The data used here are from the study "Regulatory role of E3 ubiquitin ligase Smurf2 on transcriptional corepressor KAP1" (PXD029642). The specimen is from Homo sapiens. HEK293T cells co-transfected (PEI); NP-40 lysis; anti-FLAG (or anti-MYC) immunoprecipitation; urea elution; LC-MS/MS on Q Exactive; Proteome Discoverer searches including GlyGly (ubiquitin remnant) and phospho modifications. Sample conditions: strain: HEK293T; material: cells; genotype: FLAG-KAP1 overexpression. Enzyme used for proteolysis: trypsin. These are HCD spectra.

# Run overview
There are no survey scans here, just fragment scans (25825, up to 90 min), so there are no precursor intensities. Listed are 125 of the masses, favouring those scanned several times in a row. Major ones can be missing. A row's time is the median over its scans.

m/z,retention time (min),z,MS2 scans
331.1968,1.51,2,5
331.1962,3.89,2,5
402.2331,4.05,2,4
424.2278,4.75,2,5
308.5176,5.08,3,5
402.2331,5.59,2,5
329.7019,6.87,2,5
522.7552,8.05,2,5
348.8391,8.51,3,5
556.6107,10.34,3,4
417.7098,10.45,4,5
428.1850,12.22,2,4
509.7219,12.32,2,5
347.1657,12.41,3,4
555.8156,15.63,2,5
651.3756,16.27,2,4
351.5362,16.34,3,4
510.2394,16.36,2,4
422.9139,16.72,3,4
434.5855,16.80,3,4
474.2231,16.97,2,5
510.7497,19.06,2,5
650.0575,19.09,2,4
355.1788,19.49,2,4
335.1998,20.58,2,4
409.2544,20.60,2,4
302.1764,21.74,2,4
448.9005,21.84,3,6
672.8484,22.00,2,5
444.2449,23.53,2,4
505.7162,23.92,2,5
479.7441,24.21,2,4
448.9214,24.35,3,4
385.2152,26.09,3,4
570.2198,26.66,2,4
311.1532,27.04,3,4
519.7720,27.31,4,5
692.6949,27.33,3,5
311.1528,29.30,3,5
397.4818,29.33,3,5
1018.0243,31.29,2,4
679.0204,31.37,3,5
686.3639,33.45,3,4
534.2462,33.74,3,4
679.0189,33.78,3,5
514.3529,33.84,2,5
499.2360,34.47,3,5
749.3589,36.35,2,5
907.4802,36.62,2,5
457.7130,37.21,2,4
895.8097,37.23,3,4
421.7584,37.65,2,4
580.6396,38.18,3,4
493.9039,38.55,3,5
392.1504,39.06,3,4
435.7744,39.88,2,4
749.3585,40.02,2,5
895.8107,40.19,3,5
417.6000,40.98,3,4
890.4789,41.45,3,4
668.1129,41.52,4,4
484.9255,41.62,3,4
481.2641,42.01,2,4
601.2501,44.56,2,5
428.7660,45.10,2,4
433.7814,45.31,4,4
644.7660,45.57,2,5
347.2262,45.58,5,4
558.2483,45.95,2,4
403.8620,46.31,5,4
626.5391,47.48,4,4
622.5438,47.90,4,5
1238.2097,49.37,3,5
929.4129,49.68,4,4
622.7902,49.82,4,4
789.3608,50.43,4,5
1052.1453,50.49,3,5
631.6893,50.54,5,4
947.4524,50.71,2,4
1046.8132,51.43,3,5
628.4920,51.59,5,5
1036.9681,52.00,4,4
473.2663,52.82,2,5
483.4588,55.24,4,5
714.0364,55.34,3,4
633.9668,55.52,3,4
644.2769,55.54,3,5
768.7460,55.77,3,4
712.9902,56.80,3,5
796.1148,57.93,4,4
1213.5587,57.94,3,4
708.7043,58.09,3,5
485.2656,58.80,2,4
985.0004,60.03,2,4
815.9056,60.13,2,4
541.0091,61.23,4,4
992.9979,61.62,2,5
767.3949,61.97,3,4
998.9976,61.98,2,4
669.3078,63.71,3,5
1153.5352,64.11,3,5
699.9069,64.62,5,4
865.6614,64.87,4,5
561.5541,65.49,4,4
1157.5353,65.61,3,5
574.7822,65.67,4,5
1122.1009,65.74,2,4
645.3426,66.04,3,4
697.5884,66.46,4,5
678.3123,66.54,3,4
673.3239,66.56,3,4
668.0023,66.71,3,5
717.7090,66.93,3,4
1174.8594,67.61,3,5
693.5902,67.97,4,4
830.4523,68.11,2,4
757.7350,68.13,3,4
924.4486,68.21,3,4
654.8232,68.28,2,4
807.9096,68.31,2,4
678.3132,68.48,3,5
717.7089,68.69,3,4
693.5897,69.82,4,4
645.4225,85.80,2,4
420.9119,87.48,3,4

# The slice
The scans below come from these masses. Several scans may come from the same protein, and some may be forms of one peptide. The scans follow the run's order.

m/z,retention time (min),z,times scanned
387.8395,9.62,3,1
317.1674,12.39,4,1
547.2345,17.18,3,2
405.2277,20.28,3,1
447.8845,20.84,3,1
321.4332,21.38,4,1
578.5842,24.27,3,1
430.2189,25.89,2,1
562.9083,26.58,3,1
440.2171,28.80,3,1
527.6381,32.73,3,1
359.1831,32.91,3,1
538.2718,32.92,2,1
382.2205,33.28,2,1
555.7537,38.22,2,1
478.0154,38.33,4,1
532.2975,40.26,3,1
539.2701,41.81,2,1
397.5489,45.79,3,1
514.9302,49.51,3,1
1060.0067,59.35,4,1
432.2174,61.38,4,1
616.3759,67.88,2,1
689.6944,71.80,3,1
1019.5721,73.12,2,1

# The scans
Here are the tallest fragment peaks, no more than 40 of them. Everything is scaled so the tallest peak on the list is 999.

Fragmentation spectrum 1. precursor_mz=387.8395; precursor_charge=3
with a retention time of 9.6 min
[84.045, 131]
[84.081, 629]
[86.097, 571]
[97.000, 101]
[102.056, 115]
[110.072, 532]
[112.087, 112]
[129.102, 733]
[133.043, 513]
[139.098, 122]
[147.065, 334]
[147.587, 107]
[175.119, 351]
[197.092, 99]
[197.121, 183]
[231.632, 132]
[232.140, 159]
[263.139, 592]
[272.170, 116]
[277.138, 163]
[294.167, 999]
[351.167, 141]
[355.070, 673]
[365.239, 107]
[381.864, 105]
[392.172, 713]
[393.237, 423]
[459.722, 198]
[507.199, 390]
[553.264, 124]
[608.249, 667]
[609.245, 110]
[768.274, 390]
Fragment assignments:
  110.072 H immonium
  112.087 R-NH3 immonium
  133.043 C(cam) immonium
  147.587 b2 2+
  175.119 y1
  197.121 b3 2+
  232.140 y2
  277.138 b4 2+
  294.167 b2
  365.239 a3
  392.172 y3
  393.237 b3
  507.199 y4
  553.264 b4
  608.249 y5
  768.274 y6
Best hit: RHVC(cam)TDC(cam)GR via the M+1 peak
P(correct): 99%
From: Zinc finger protein 688 (ZNF688, P0C7X2)

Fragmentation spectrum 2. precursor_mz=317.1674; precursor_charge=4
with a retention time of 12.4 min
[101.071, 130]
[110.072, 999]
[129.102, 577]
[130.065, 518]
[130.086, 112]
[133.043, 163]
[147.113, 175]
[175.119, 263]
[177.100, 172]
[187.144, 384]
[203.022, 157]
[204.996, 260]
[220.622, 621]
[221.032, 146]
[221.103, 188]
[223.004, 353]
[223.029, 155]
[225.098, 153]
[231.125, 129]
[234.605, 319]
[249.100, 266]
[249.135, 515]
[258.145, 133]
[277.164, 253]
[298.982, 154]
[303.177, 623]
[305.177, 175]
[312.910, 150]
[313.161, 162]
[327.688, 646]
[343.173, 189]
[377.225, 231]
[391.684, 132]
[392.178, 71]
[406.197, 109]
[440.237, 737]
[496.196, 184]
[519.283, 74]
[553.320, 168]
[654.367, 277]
Fragment assignments:
  101.071 Q immonium
  110.072 H immonium
  133.043 C(cam) immonium
  175.119 y1
  177.100 b3 2+
  220.622 y3 2+
  225.098 int HS
  249.135 b2-NH3
  277.164 y4 2+
  303.177 y2
  312.910 parent-NH3 4+
  313.161 parent-NH3 4+ isotope
  327.688 y5 2+
  377.225 y6 2+
  440.237 y3
  496.196 b4-NH3
  553.320 y4
  654.367 y5
Best hit: KHSC(cam)VTLHQR
P(correct): 99%
From: Zinc finger protein 607 (ZNF607, Q96SK3)

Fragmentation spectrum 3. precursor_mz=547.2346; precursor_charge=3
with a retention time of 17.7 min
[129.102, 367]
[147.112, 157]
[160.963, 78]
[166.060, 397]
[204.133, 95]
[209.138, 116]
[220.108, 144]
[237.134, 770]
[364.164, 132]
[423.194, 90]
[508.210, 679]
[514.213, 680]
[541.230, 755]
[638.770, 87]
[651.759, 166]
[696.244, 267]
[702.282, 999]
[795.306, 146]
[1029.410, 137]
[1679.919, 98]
Fragment assignments:
  129.102 y1-H2O
  147.112 y1
  204.133 y2
  209.138 a2
  237.134 b2
  364.164 y3
  423.194 b8 2+
  514.213 y14 3+
  541.230 parent-H2O 3+
  638.770 b12 2+
  651.759 y12 2+
  696.244 y6
  702.282 y13 2+
  795.306 y7
  1029.410 y9
Best hit: VHTGESPHVC(cam)GDC(cam)GK
P(correct): 99%
From: Zinc finger protein 792 (ZNF792, Q3KQV3)

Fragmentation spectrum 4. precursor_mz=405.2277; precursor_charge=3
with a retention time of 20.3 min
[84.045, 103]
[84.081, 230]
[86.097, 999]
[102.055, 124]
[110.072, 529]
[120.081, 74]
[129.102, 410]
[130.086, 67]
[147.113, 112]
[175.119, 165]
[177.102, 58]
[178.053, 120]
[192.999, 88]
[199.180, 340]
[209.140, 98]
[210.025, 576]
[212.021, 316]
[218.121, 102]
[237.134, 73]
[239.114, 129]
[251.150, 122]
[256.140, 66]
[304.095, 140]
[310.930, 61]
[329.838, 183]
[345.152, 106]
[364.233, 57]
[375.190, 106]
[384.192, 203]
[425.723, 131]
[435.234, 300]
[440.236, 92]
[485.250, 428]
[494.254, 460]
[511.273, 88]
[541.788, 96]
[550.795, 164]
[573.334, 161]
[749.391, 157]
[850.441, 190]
Fragment assignments:
  84.045 E-H2O immonium
  84.081 K-NH3 immonium
  86.097 L/I immonium
  102.055 E immonium
  110.072 H immonium
  175.119 y1
  199.180 a2
  218.121 y3 2+
  239.114 int HT
  251.150 int IH
  329.838 y8 3+
  364.233 b3
  425.723 y7 2+
  435.234 y3
  485.250 y8-H2O 2+
  494.254 y8 2+
  511.273 b9-H2O 2+
  541.788 y9-H2O 2+
  550.795 y9 2+
  749.391 y6
  850.441 y7
Best hit: IIHTGEKPYR
P(correct): 65%
Alternative assignments: IIHTGERPYK (confidence 15%); ILHTGEKPYR (confidence 15%)
From: Zinc finger protein 430 (ZNF430, Q9H8G1) (or a close relative), if the peptide is right

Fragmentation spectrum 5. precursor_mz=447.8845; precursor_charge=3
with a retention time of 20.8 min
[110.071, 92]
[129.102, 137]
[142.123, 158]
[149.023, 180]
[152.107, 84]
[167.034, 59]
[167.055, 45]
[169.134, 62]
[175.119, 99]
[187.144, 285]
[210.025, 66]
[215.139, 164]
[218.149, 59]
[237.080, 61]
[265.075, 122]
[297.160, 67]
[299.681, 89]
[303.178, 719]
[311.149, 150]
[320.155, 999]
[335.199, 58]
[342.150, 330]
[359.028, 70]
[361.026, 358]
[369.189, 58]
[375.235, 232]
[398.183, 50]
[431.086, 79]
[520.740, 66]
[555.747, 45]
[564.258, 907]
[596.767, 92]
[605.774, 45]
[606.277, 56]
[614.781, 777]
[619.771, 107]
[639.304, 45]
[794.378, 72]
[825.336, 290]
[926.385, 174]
Fragment assignments:
  175.119 y1
  187.144 a2
  215.139 b2
  303.178 y2
  369.189 y5 2+
  520.740 y8 2+
  555.747 y9-NH3 2+
  564.258 y9 2+
  605.774 y10-H2O 2+
  606.277 y10-H2O 2+ isotope
  614.781 y10 2+
Best hit: LTSSTDRYDQR
P(correct): 99%
From: Zinc finger protein 320 (ZNF320, A2RRD8)

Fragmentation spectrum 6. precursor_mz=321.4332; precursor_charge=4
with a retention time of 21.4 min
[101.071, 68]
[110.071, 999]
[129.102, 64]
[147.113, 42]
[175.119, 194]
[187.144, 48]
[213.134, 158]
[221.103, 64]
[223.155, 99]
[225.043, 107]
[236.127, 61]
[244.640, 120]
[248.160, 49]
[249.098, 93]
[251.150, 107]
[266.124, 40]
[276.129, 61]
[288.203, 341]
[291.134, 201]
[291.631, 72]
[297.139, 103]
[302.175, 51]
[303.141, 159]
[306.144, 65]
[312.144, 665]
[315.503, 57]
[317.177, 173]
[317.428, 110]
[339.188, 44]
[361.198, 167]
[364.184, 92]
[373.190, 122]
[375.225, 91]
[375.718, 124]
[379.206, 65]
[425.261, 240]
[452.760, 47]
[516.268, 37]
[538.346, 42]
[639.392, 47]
Fragment assignments:
  101.071 Q immonium
  110.071 H immonium
  175.119 y1
  213.134 y3 2+
  223.155 a2
  251.150 b2
  266.124 int QH
  288.203 y2
  302.175 y7 3+
  317.177 parent-NH3 4+
  317.428 parent-NH3 4+ isotope
  361.198 b3-H2O
  364.184 b6-H2O 2+
  373.190 b6 2+
  375.225 y6-H2O 2+
  375.718 y6-NH3 2+
  379.206 b3
  425.261 y3
  452.760 y7 2+
  516.268 b4
  538.346 y4
  639.392 y5
Best hit: HIQHQTIHIR
P(correct): 99%
From: Zinc finger protein 267 (ZNF267, Q14586)

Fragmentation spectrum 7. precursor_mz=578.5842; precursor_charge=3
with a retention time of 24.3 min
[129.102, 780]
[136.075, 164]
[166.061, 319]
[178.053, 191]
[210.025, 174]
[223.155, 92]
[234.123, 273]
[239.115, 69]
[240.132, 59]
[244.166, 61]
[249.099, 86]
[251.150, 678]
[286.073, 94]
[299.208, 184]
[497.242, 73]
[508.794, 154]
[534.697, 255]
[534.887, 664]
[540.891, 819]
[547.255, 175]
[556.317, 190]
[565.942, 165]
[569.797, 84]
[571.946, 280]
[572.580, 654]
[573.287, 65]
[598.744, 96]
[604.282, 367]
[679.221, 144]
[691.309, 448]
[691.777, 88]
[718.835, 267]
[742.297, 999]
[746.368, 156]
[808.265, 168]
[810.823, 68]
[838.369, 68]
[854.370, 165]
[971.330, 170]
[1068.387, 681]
Fragment assignments:
  136.075 Y immonium
  223.155 a2
  239.115 int HT
  251.150 b2
  534.697 y8 2+
  540.891 y13 3+
  572.580 parent-H2O 3+
  598.744 y9 2+
  679.221 y5
  691.777 y11 2+
  742.297 y12 2+
  808.265 y6
  810.823 y13 2+
  971.330 y7
  1068.387 y8
Best hit: IHTGEKPYEC(cam)SN(-nh3)C(cam)R
P(correct): 70%
From: Zinc finger protein 569 (ZNF569, Q5MCW4), if the peptide is right

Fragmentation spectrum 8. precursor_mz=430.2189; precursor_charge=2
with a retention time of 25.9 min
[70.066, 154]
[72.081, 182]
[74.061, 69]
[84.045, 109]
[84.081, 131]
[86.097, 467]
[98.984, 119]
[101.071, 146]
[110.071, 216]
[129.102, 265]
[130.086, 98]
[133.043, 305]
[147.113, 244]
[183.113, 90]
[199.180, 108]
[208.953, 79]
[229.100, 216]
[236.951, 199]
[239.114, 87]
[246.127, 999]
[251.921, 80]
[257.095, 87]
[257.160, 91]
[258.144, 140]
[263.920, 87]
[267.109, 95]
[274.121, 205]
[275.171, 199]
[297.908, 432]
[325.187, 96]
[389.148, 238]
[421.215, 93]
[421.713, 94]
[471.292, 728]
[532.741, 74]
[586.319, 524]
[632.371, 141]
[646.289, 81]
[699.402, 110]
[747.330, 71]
Fragment assignments:
  70.066 P immonium
  72.081 V immonium
  84.045 Q-NH3 immonium
  84.081 K-NH3 immonium
  86.097 L/I immonium
  101.071 Q immonium
  129.102 y1-H2O
  130.086 y1-NH3
  133.043 a1
  147.113 y1
  246.127 a2
  257.160 y2-H2O
  258.144 y2-NH3
  274.121 b2
  275.171 y2
  325.187 int PVQ
  389.148 b3
  421.215 parent-H2O 2+
  421.713 parent-H2O 2+ isotope
  471.292 y4
  586.319 y5
  699.402 y6
Best hit: C(cam)LDPVQK
P(correct): 99%
From: Zinc finger protein 766 (ZNF766, Q5HY98) (or a close relative)

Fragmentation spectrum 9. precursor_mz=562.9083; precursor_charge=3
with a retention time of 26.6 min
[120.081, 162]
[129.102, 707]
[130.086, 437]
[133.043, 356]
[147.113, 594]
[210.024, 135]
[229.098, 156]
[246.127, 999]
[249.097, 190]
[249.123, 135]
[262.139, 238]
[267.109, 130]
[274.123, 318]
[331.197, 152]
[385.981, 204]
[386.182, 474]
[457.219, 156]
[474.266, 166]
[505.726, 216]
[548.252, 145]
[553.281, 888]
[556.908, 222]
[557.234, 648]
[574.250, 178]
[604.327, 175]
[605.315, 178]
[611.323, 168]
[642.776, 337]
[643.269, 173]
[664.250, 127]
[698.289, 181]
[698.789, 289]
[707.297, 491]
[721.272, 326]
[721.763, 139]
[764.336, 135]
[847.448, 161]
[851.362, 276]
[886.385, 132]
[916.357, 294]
Fragment assignments:
  120.081 F immonium
  129.102 y1-H2O
  130.086 y1-NH3
  133.043 a1
  147.113 y1
  246.127 a2
  249.097 int EH-H2O
  267.109 int EH
  274.123 b2
  386.182 y6 2+
  474.266 y4
  556.908 parent-H2O 3+
  557.234 parent-NH3 3+
  574.250 y9 2+
  611.323 y5
  642.776 y10 2+
  664.250 b10 2+
  698.289 y11-H2O 2+
  698.789 y11-NH3 2+
  707.297 y11 2+
  721.272 b11 2+
  886.385 y7
  916.357 b7
Best hit: C(cam)LEHNFDC(cam)HNNVK
P(correct): 99%
From: Zinc finger protein 569 (ZNF569, Q5MCW4)

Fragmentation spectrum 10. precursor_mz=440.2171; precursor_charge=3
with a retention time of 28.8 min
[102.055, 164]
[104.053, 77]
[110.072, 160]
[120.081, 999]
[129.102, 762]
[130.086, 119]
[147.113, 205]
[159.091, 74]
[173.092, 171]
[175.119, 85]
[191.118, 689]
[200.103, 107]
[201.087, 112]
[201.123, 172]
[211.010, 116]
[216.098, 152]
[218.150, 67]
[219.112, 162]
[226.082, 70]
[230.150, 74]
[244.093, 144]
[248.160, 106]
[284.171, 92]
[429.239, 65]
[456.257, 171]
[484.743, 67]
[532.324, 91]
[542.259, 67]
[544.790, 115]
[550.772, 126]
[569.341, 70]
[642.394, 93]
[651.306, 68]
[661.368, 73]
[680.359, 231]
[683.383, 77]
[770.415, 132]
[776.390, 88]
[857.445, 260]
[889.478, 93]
Fragment assignments:
  102.055 E immonium
  110.072 H immonium
  120.081 F immonium
  129.102 y1-H2O
  130.086 y1-NH3
  147.113 y1
  173.092 int TA
  191.118 a2
  216.098 int NE-CO
  219.112 b2
  226.082 int NE-H2O
  244.093 int NE
  284.171 y2
  456.257 y4
  484.743 y9-H2O 2+
  542.259 y10-NH3 2+
  550.772 y10 2+
  569.341 y5
  683.383 y6
  770.415 y7
  857.445 y8
Best hit: AFNESSNLTAHK
P(correct): 99%
From: Zinc finger protein 430 (ZNF430, Q9H8G1)

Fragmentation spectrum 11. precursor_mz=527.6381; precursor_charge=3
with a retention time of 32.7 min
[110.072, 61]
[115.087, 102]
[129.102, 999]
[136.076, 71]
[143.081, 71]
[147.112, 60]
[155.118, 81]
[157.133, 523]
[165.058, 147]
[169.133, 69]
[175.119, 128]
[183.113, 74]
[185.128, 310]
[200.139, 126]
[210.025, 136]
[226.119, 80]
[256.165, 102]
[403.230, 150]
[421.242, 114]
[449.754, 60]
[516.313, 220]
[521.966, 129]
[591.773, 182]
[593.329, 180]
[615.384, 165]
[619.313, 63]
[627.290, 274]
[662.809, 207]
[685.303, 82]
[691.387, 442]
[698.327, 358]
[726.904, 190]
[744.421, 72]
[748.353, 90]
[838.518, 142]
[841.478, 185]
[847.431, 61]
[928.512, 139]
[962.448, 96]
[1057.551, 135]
Fragment assignments:
  175.119 y1
  183.113 b2-NH3
  200.139 b2
  403.230 y3
  421.242 y7 2+
  516.313 y4
  521.966 parent-NH3 3+
  593.329 y10 2+
  615.384 y5
  691.387 y12 2+
  726.904 y13 2+
  744.421 y6
  841.478 y7
  928.512 y8
  1057.551 y9
Best hit: KAPVKESPEVLVER
P(correct): 99%
From: Zinc finger protein 688 (ZNF688, P0C7X2)

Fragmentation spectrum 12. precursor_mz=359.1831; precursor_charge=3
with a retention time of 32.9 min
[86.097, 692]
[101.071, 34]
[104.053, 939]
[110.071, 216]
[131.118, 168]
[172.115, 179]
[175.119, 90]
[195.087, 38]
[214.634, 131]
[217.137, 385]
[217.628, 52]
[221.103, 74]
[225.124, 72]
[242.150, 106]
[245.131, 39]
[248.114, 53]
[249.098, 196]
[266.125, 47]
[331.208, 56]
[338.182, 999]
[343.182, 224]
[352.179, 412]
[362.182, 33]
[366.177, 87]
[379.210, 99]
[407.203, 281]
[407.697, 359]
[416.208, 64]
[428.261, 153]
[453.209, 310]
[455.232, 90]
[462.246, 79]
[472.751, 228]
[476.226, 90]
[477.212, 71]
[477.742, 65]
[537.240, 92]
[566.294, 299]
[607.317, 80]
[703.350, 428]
Fragment assignments:
  86.097 L/I immonium
  101.071 Q immonium
  104.053 M immonium
  110.071 H immonium
  175.119 y1
  217.137 a2
  242.150 int LQ
  245.131 b2
  266.125 int QH
  338.182 y2
  352.179 y5 2+
  366.177 int HID
  379.210 int LQH
  407.203 y6-H2O 2+
  407.697 y6-NH3 2+
  416.208 y6 2+
  453.209 y3
  472.751 y7 2+
  566.294 y4
  703.350 y5
Best hit: MLQHIDYR
P(correct): 99%
From: Small nuclear ribonucleoprotein-associated proteins B and B' (SNRPB, P14678) (or a close relative)

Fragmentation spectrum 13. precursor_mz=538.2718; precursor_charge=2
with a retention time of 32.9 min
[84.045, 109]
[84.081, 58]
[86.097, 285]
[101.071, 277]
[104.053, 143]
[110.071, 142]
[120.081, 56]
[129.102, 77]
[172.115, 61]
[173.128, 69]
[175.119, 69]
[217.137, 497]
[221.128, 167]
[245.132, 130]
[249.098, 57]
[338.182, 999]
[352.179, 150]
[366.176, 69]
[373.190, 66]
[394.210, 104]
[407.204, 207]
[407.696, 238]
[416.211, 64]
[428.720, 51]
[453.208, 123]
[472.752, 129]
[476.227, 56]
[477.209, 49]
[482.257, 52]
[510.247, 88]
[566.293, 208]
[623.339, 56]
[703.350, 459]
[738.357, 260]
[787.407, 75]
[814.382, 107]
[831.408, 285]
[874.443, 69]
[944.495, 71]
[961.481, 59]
The same neutral mass as scan 12, at another charge and at about the same time. Shared peaks include scan 12's y1, y2, y3, y4, y5, y5 2+, y6 2+ and y7 2+.
Fragment assignments:
  84.045 Q-NH3 immonium
  86.097 L/I immonium
  101.071 Q immonium
  104.053 M immonium
  110.071 H immonium
  175.119 y1
  217.137 a2
  245.132 b2
  338.182 y2
  352.179 y5 2+
  366.176 int HID
  373.190 b3
  407.204 y6-H2O 2+
  407.696 y6-NH3 2+
  416.211 y6 2+
  453.208 y3
  472.752 y7 2+
  482.257 a4
  510.247 b4
  566.293 y4
  623.339 b5
  703.350 y5
  738.357 b6
  814.382 y6-NH3
  831.408 y6
  944.495 y7
Best hit: MLQHIDYR
P(correct): 99%
From: Small nuclear ribonucleoprotein-associated proteins B and B' (SNRPB, P14678) (or a close relative)

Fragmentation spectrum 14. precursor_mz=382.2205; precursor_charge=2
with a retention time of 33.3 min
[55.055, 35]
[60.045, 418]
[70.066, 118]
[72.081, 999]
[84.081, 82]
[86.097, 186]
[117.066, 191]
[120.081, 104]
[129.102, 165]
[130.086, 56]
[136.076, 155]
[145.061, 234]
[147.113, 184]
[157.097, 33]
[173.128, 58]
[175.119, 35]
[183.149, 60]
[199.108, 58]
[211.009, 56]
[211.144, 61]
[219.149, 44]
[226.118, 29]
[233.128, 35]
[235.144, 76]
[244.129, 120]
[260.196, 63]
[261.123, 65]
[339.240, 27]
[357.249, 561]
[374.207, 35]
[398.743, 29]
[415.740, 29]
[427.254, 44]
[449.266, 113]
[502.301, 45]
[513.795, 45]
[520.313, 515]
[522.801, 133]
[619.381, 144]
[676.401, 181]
Fragment assignments:
  60.045 a1
  70.066 P immonium
  72.081 V immonium
  84.081 K-NH3 immonium
  86.097 L/I immonium
  117.066 a2
  129.102 y1-H2O
  130.086 y1-NH3
  136.076 Y immonium
  145.061 b2
  147.113 y1
  157.097 int GV
  183.149 int PL-CO
  211.144 int PL
  226.118 b3-H2O
  233.128 int YP-CO
  244.129 b3
  260.196 y2
  261.123 int YP
  339.240 y3-H2O
  357.249 y3
  374.207 int YPL
  502.301 y4-H2O
  520.313 y4
  619.381 y5
  676.401 y6
Best hit: SGVYPLK
P(correct): 99%
From: Zinc finger protein 430 (ZNF430, Q9H8G1)

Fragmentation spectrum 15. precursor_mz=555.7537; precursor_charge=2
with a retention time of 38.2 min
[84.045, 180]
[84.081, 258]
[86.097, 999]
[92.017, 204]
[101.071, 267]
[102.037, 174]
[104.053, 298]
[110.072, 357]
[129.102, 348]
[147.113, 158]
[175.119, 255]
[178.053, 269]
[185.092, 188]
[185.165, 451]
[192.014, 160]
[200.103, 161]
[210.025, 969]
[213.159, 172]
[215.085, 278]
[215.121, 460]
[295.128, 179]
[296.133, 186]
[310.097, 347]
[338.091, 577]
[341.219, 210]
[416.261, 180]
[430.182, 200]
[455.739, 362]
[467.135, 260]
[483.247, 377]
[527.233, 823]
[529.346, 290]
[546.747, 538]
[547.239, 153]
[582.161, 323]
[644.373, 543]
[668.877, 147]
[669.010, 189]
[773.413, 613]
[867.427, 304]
Fragment assignments:
  84.045 E-H2O immonium
  86.097 L/I immonium
  101.071 Q immonium
  110.072 H immonium
  175.119 y1
  310.097 a3
  338.091 b3
  416.261 y3
  455.739 y7 2+
  467.135 b4
  529.346 y4
  546.747 parent-H2O 2+
  547.239 parent-NH3 2+
  582.161 b5
  644.373 y5
  773.413 y6
Best hit: C(pyrocam)GHEDLQLR
P(correct): 75%
From: Zinc finger protein 430 (ZNF430, Q9H8G1), if the peptide is right

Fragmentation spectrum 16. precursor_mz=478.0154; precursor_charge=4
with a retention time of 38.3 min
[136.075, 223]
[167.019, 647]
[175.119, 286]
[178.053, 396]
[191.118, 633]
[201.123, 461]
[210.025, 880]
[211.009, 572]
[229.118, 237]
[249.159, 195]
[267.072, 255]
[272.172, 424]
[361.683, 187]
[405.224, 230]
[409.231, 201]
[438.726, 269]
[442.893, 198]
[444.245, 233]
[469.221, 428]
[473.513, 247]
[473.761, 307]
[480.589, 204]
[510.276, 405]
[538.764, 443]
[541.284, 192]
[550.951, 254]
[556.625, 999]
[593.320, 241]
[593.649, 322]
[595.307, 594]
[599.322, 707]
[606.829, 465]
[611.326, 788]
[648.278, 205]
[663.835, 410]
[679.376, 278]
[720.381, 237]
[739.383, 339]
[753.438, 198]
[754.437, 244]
Fragment assignments:
  175.119 y1
  201.123 int DI-CO
  229.118 int DI
  272.172 y2
  361.683 y6-NH3 2+
  409.231 y3
  438.726 y7 2+
  442.893 y11 3+
  473.513 parent-H2O 4+
  473.761 parent-NH3 4+
  480.589 y12 3+
  510.276 y4
  538.764 y9 2+
  556.625 y14 3+
  593.320 y5-H2O
  595.307 y10 2+
  599.322 y15 3+
  611.326 y5
  663.835 y11 2+
  720.381 y12 2+
  739.383 y6
Best hit: LKDILHLAEHQTTHPR
P(correct): 99%
From: Zinc finger protein 792 (ZNF792, Q3KQV3)

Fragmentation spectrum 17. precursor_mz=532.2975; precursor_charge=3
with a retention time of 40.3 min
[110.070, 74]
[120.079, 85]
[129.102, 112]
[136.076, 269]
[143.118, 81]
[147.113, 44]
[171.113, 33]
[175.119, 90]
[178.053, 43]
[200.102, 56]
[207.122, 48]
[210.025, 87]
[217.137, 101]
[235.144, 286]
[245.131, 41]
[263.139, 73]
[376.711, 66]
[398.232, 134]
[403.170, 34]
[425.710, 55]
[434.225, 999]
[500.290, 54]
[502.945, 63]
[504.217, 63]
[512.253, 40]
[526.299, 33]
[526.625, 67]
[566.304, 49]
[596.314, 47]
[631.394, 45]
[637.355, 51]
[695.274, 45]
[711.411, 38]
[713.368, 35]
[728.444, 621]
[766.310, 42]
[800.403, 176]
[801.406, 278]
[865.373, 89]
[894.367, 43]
Fragment assignments:
  120.079 F immonium
  175.119 y1
  376.711 b7 2+
  425.710 b8-NH3 2+
  434.225 b8 2+
  500.290 y8 2+
  526.299 parent-H2O 3+
  526.625 parent-NH3 3+
  596.314 b6
  631.394 y5
  637.355 b12 2+
  728.444 y6
Best hit: APVRGDRDPPVLFR
P(correct): 90%
From: Zinc finger protein 688 (ZNF688, P0C7X2)

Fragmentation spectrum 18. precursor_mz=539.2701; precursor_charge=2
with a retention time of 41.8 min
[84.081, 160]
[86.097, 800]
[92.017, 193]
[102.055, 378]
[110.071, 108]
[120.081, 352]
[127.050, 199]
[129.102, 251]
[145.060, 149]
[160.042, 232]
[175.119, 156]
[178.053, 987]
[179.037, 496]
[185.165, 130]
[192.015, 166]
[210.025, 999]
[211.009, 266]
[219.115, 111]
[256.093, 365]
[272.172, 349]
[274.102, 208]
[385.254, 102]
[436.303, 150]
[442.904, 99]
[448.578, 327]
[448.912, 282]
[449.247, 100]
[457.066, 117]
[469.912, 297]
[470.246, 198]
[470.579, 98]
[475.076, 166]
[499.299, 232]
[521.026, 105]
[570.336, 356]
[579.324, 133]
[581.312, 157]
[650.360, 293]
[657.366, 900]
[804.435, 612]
Fragment assignments:
  86.097 L/I immonium
  102.055 E immonium
  120.081 F immonium
  127.050 b2-H2O
  145.060 b2
  175.119 y1
  256.093 b3-H2O
  272.172 y2
  274.102 b3
  385.254 y3
  499.299 y4
  570.336 y5
  657.366 y6
  804.435 y7
Best hit: GSEFSANLPR
P(correct): 99%
From: Zinc finger protein 792 (ZNF792, Q3KQV3)

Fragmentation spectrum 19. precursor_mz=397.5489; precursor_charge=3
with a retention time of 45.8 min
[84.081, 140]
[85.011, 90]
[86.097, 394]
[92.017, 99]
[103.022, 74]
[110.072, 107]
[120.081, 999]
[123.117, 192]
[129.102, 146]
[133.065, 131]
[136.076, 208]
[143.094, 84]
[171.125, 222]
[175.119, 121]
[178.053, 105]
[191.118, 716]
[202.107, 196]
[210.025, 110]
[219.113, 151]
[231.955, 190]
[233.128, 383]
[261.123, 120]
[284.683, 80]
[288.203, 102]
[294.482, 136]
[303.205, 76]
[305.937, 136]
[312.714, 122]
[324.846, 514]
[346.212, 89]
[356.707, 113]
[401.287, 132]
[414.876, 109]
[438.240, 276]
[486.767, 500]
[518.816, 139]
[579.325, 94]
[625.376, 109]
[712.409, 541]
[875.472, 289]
Fragment assignments:
  86.097 L/I immonium
  110.072 H immonium
  120.081 F immonium
  136.076 Y immonium
  175.119 y1
  191.118 a2
  219.113 b2
  233.128 int PY-CO
  261.123 int PY
  288.203 y2
  324.846 y8 3+
  356.707 y6 2+
  401.287 y3
  438.240 y7 2+
  486.767 y8 2+
  625.376 y5
  712.409 y6
  875.472 y7
Best hit: AFPYSSHLIR
P(correct): 99%
From: Zinc finger protein 267 (ZNF267, Q14586)

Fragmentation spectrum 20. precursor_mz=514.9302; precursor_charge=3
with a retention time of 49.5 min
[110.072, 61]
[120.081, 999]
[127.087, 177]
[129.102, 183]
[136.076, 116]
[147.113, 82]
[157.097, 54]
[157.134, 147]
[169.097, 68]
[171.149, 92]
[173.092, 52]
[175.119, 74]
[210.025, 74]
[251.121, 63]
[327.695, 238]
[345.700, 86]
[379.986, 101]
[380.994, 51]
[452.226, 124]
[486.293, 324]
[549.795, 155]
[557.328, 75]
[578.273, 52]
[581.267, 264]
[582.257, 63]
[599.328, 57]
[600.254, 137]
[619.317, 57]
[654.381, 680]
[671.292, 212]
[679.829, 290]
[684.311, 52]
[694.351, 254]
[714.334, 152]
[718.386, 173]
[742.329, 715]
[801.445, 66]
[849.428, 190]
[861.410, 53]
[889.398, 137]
Fragment assignments:
  136.076 Y immonium
  157.134 a2
  175.119 y1
  452.226 y3
  581.267 y4
  619.317 b5
  679.829 y10 2+
  694.351 y5
  718.386 b6
  849.428 b7
Best hit: ALYRDVMLENYR
P(correct): 99%
From: Zinc finger protein 766 (ZNF766, Q5HY98) (or a close relative)

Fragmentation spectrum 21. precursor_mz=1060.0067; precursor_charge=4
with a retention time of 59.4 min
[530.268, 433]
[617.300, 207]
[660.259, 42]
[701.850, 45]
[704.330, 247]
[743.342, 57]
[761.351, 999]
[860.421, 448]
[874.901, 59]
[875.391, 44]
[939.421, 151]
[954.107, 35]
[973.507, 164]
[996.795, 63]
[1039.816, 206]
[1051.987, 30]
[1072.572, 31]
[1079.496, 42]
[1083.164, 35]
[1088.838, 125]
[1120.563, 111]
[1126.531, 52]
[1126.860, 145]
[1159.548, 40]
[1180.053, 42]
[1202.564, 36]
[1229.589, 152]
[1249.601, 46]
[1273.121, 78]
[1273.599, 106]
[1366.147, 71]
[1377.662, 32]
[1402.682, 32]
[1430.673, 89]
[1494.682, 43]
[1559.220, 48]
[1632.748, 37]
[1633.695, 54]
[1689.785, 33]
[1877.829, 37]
Fragment assignments:
  530.268 y6
  617.300 y7
  701.850 b14 2+
  704.330 y8
  743.342 y9-H2O
  761.351 y9
  860.421 y10
  874.901 b17 2+
  939.421 b18 2+
  954.107 b26 3+
  973.507 y11
  996.795 b27 3+
  1039.816 b28 3+
  1051.987 b20 2+
  1072.572 b10
  1088.838 b29 3+
  1120.563 y12
  1126.531 b30 3+
  1126.860 b30 3+ isotope
  1159.548 b31 3+
  1180.053 b22 2+
  1229.589 b23 2+
  1249.601 y13
  1273.121 b24 2+
  1366.147 b25 2+
  1377.662 y14
  1402.682 b14
  1430.673 b26 2+
  1494.682 b27 2+
  1559.220 b28 2+
  1632.748 b29 2+
  1877.829 b18
Best hit: TPPPRPSPLEAGSDGC(cam)EEPKQQVSWEQEFLVGSSPGGSGR
P(correct): 90%
From: Spindlin interactor and repressor of chromatin-binding protein (SPINDOC, Q9BUA3)

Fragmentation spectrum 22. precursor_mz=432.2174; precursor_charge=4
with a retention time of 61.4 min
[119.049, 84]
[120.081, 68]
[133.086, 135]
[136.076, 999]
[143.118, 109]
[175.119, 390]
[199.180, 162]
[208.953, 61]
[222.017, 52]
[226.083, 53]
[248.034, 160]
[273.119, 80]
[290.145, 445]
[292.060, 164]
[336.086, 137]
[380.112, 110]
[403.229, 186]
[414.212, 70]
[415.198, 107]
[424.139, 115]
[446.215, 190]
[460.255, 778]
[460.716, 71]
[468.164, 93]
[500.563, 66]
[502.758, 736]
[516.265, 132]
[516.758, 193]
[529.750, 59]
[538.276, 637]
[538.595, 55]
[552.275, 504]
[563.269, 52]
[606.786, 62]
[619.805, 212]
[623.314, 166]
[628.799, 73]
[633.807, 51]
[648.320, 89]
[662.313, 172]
Fragment assignments: -
Best hit: none found

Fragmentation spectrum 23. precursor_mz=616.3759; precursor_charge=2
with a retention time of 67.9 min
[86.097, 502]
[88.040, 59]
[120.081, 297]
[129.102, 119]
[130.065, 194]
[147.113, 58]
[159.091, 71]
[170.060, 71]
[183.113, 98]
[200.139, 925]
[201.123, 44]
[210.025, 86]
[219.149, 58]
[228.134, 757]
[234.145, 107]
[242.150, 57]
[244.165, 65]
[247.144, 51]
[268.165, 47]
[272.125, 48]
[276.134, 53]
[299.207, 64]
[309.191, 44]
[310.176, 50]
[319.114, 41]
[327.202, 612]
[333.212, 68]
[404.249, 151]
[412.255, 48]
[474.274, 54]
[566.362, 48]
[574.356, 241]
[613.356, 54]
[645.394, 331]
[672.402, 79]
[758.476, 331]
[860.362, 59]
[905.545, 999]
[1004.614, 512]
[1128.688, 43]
Fragment assignments:
  86.097 L/I immonium
  120.081 F immonium
  129.102 y1-H2O
  147.113 y1
  200.139 a2
  219.149 int VF-CO
  228.134 b2
  234.145 y2
  242.150 int LAG
  247.144 int VF
  299.207 a3
  309.191 b3-H2O
  310.176 b3-NH3
  327.202 b3
  333.212 y3
  404.249 y4
  474.274 b4
  574.356 y6
  645.394 y7
  758.476 y8
  905.545 y9
  1004.614 y10
Best hit: NLVFLAGIAVSK
P(correct): 99%
From: Zinc finger protein 430 (ZNF430, Q9H8G1) (or a close relative)

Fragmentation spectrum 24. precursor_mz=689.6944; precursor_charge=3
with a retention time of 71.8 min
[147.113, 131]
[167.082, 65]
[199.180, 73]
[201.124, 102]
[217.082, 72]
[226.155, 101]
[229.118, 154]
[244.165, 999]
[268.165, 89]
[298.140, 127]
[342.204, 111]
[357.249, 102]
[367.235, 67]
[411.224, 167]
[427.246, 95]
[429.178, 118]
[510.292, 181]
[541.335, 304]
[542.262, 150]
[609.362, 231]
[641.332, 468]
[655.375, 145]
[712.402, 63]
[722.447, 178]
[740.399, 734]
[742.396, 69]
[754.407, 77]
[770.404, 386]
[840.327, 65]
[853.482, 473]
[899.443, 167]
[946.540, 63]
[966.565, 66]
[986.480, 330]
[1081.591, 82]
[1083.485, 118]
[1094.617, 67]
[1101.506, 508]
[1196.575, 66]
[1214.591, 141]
Fragment assignments:
  147.113 y1
  201.124 int SL
  217.082 int SE
  226.155 y2-H2O
  229.118 int LD
  244.165 y2
  298.140 int PAE
  342.204 int EIV
  357.249 y3
  411.224 int PAEI
  429.178 b4
  510.292 int PAEIV
  541.335 y5
  542.262 b5
  609.362 int PAEIVV
  641.332 b6
  655.375 y6
  712.402 a7
  740.399 b7
  754.407 y14-H2O 2+
  770.404 y7
  853.482 b8
  899.443 y8
  966.565 b9
  986.480 y9
  1081.591 b10
  1083.485 y10-H2O
  1101.506 y10
  1196.575 y11-H2O
  1214.591 y11
Best hit: MPAEIVVLLDSEDNPSLPK
P(correct): 99%
From: Spindlin interactor and repressor of chromatin-binding protein (SPINDOC, Q9BUA3)

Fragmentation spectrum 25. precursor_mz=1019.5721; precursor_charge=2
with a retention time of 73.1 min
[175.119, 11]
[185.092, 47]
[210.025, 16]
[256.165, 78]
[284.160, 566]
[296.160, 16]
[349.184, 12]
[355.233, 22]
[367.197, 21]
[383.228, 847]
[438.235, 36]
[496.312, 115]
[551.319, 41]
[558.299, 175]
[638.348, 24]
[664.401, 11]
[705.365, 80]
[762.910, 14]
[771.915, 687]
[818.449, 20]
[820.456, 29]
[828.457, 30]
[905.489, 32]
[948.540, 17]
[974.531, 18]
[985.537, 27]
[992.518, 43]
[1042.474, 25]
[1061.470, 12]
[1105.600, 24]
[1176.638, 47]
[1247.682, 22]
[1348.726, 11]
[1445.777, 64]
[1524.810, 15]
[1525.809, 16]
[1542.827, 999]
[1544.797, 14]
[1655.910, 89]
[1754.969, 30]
Fragment assignments:
  175.119 y1
  185.092 b2
  256.165 a3
  284.160 b3
  296.160 int PPT
  355.233 a4
  367.197 int PPTA
  383.228 b4
  438.235 int PPTAA
  496.312 b5
  551.319 int PPTAAL
  558.299 y5
  705.365 y6
  762.910 y15-H2O 2+
  771.915 y15 2+
  818.449 y7
  828.457 y16 2+
  905.489 y8
  992.518 y9
  1105.600 y10
  1176.638 y11
  1247.682 y12
  1348.726 y13
  1445.777 y14
  1524.810 y15-H2O
  1525.809 y15-NH3
  1542.827 y15
  1655.910 y16
  1754.969 y17
Best hit: (ac)-AAVVLPPTAALSSLFPASQR
P(correct): 99%
From: Isoform 2 of Zinc finger protein 557 (ZNF557, Q8N988-2)

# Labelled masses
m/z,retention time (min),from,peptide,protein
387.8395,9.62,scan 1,RHVC(cam)TDC(cam)GR via the M+1 peak,ZNF688
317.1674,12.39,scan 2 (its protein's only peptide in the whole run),KHSC(cam)VTLHQR,ZNF607 (rests on one peptide)
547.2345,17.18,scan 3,VHTGESPHVC(cam)GDC(cam)GK,ZNF792
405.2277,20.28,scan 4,IIHTGEKPYR (uncertain),"ZNF430 (or a close relative), if the peptide is right"
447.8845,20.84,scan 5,LTSSTDRYDQR,ZNF320
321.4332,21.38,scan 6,HIQHQTIHIR,ZNF267
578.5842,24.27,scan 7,IHTGEKPYEC(cam)SN(-nh3)C(cam)R (uncertain),"ZNF569, if the peptide is right"
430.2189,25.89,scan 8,C(cam)LDPVQK,ZNF766 (or a close relative)
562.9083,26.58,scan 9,C(cam)LEHNFDC(cam)HNNVK,ZNF569
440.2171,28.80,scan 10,AFNESSNLTAHK,ZNF430
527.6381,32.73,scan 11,KAPVKESPEVLVER,ZNF688
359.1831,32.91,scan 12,MLQHIDYR,SNRPB (or a close relative)
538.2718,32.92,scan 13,MLQHIDYR,SNRPB (or a close relative)
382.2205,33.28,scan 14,SGVYPLK,ZNF430
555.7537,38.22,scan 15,C(pyrocam)GHEDLQLR (uncertain),"ZNF430, if the peptide is right"
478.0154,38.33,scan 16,LKDILHLAEHQTTHPR,ZNF792
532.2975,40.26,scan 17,APVRGDRDPPVLFR,ZNF688
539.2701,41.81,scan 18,GSEFSANLPR,ZNF792
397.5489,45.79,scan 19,AFPYSSHLIR,ZNF267
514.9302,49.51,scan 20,ALYRDVMLENYR,ZNF766 (or a close relative)
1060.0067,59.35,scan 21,TPPPRPSPLEAGSDGC(cam)EEPKQQVSWEQEFLVGSSPGGSGR,SPINDOC
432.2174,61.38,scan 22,unlabelled,-
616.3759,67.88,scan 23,NLVFLAGIAVSK,ZNF430 (or a close relative)
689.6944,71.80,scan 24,MPAEIVVLLDSEDNPSLPK,SPINDOC
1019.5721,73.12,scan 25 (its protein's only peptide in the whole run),(ac)-AAVVLPPTAALSSLFPASQR,ZNF557 (rests on one peptide)

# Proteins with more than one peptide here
- Scans 1, 11 and 17: 3 peptides of Zinc finger protein 688 (ZNF688, P0C7X2). These scans cover residues 125-138, 182-190 and 253-266 of its 276 residues.
- Scans 3, 16 and 18: 3 peptides of Zinc finger protein 792 (ZNF792, Q3KQV3). These scans cover residues 141-156, 168-177 and 331-345 of its 632 residues.
- Scans 6 and 19: 2 peptides of Zinc finger protein 267 (ZNF267, Q14586). These scans cover residues 282-291 and 556-565 of its 743 residues.
- Scans 8 and 20: 2 peptides of Zinc finger protein 766 (ZNF766, Q5HY98). These scans cover residues 25-43 of its 468 residues. Each could also come from a close relative.
- Scans 10, 14 and 23: 3 peptides of Zinc finger protein 430 (ZNF430, Q9H8G1). These scans cover residues 6-12, 70-81 and 437-448 of its 570 residues. 1 of the peptides could also come from a close relative. Scans 4 and 15 may belong here too.
- Scans 21 and 24: 2 peptides of Spindlin interactor and repressor of chromatin-binding protein (SPINDOC, Q9BUA3). These scans cover residues 49-88 and 171-189 of its 381 residues.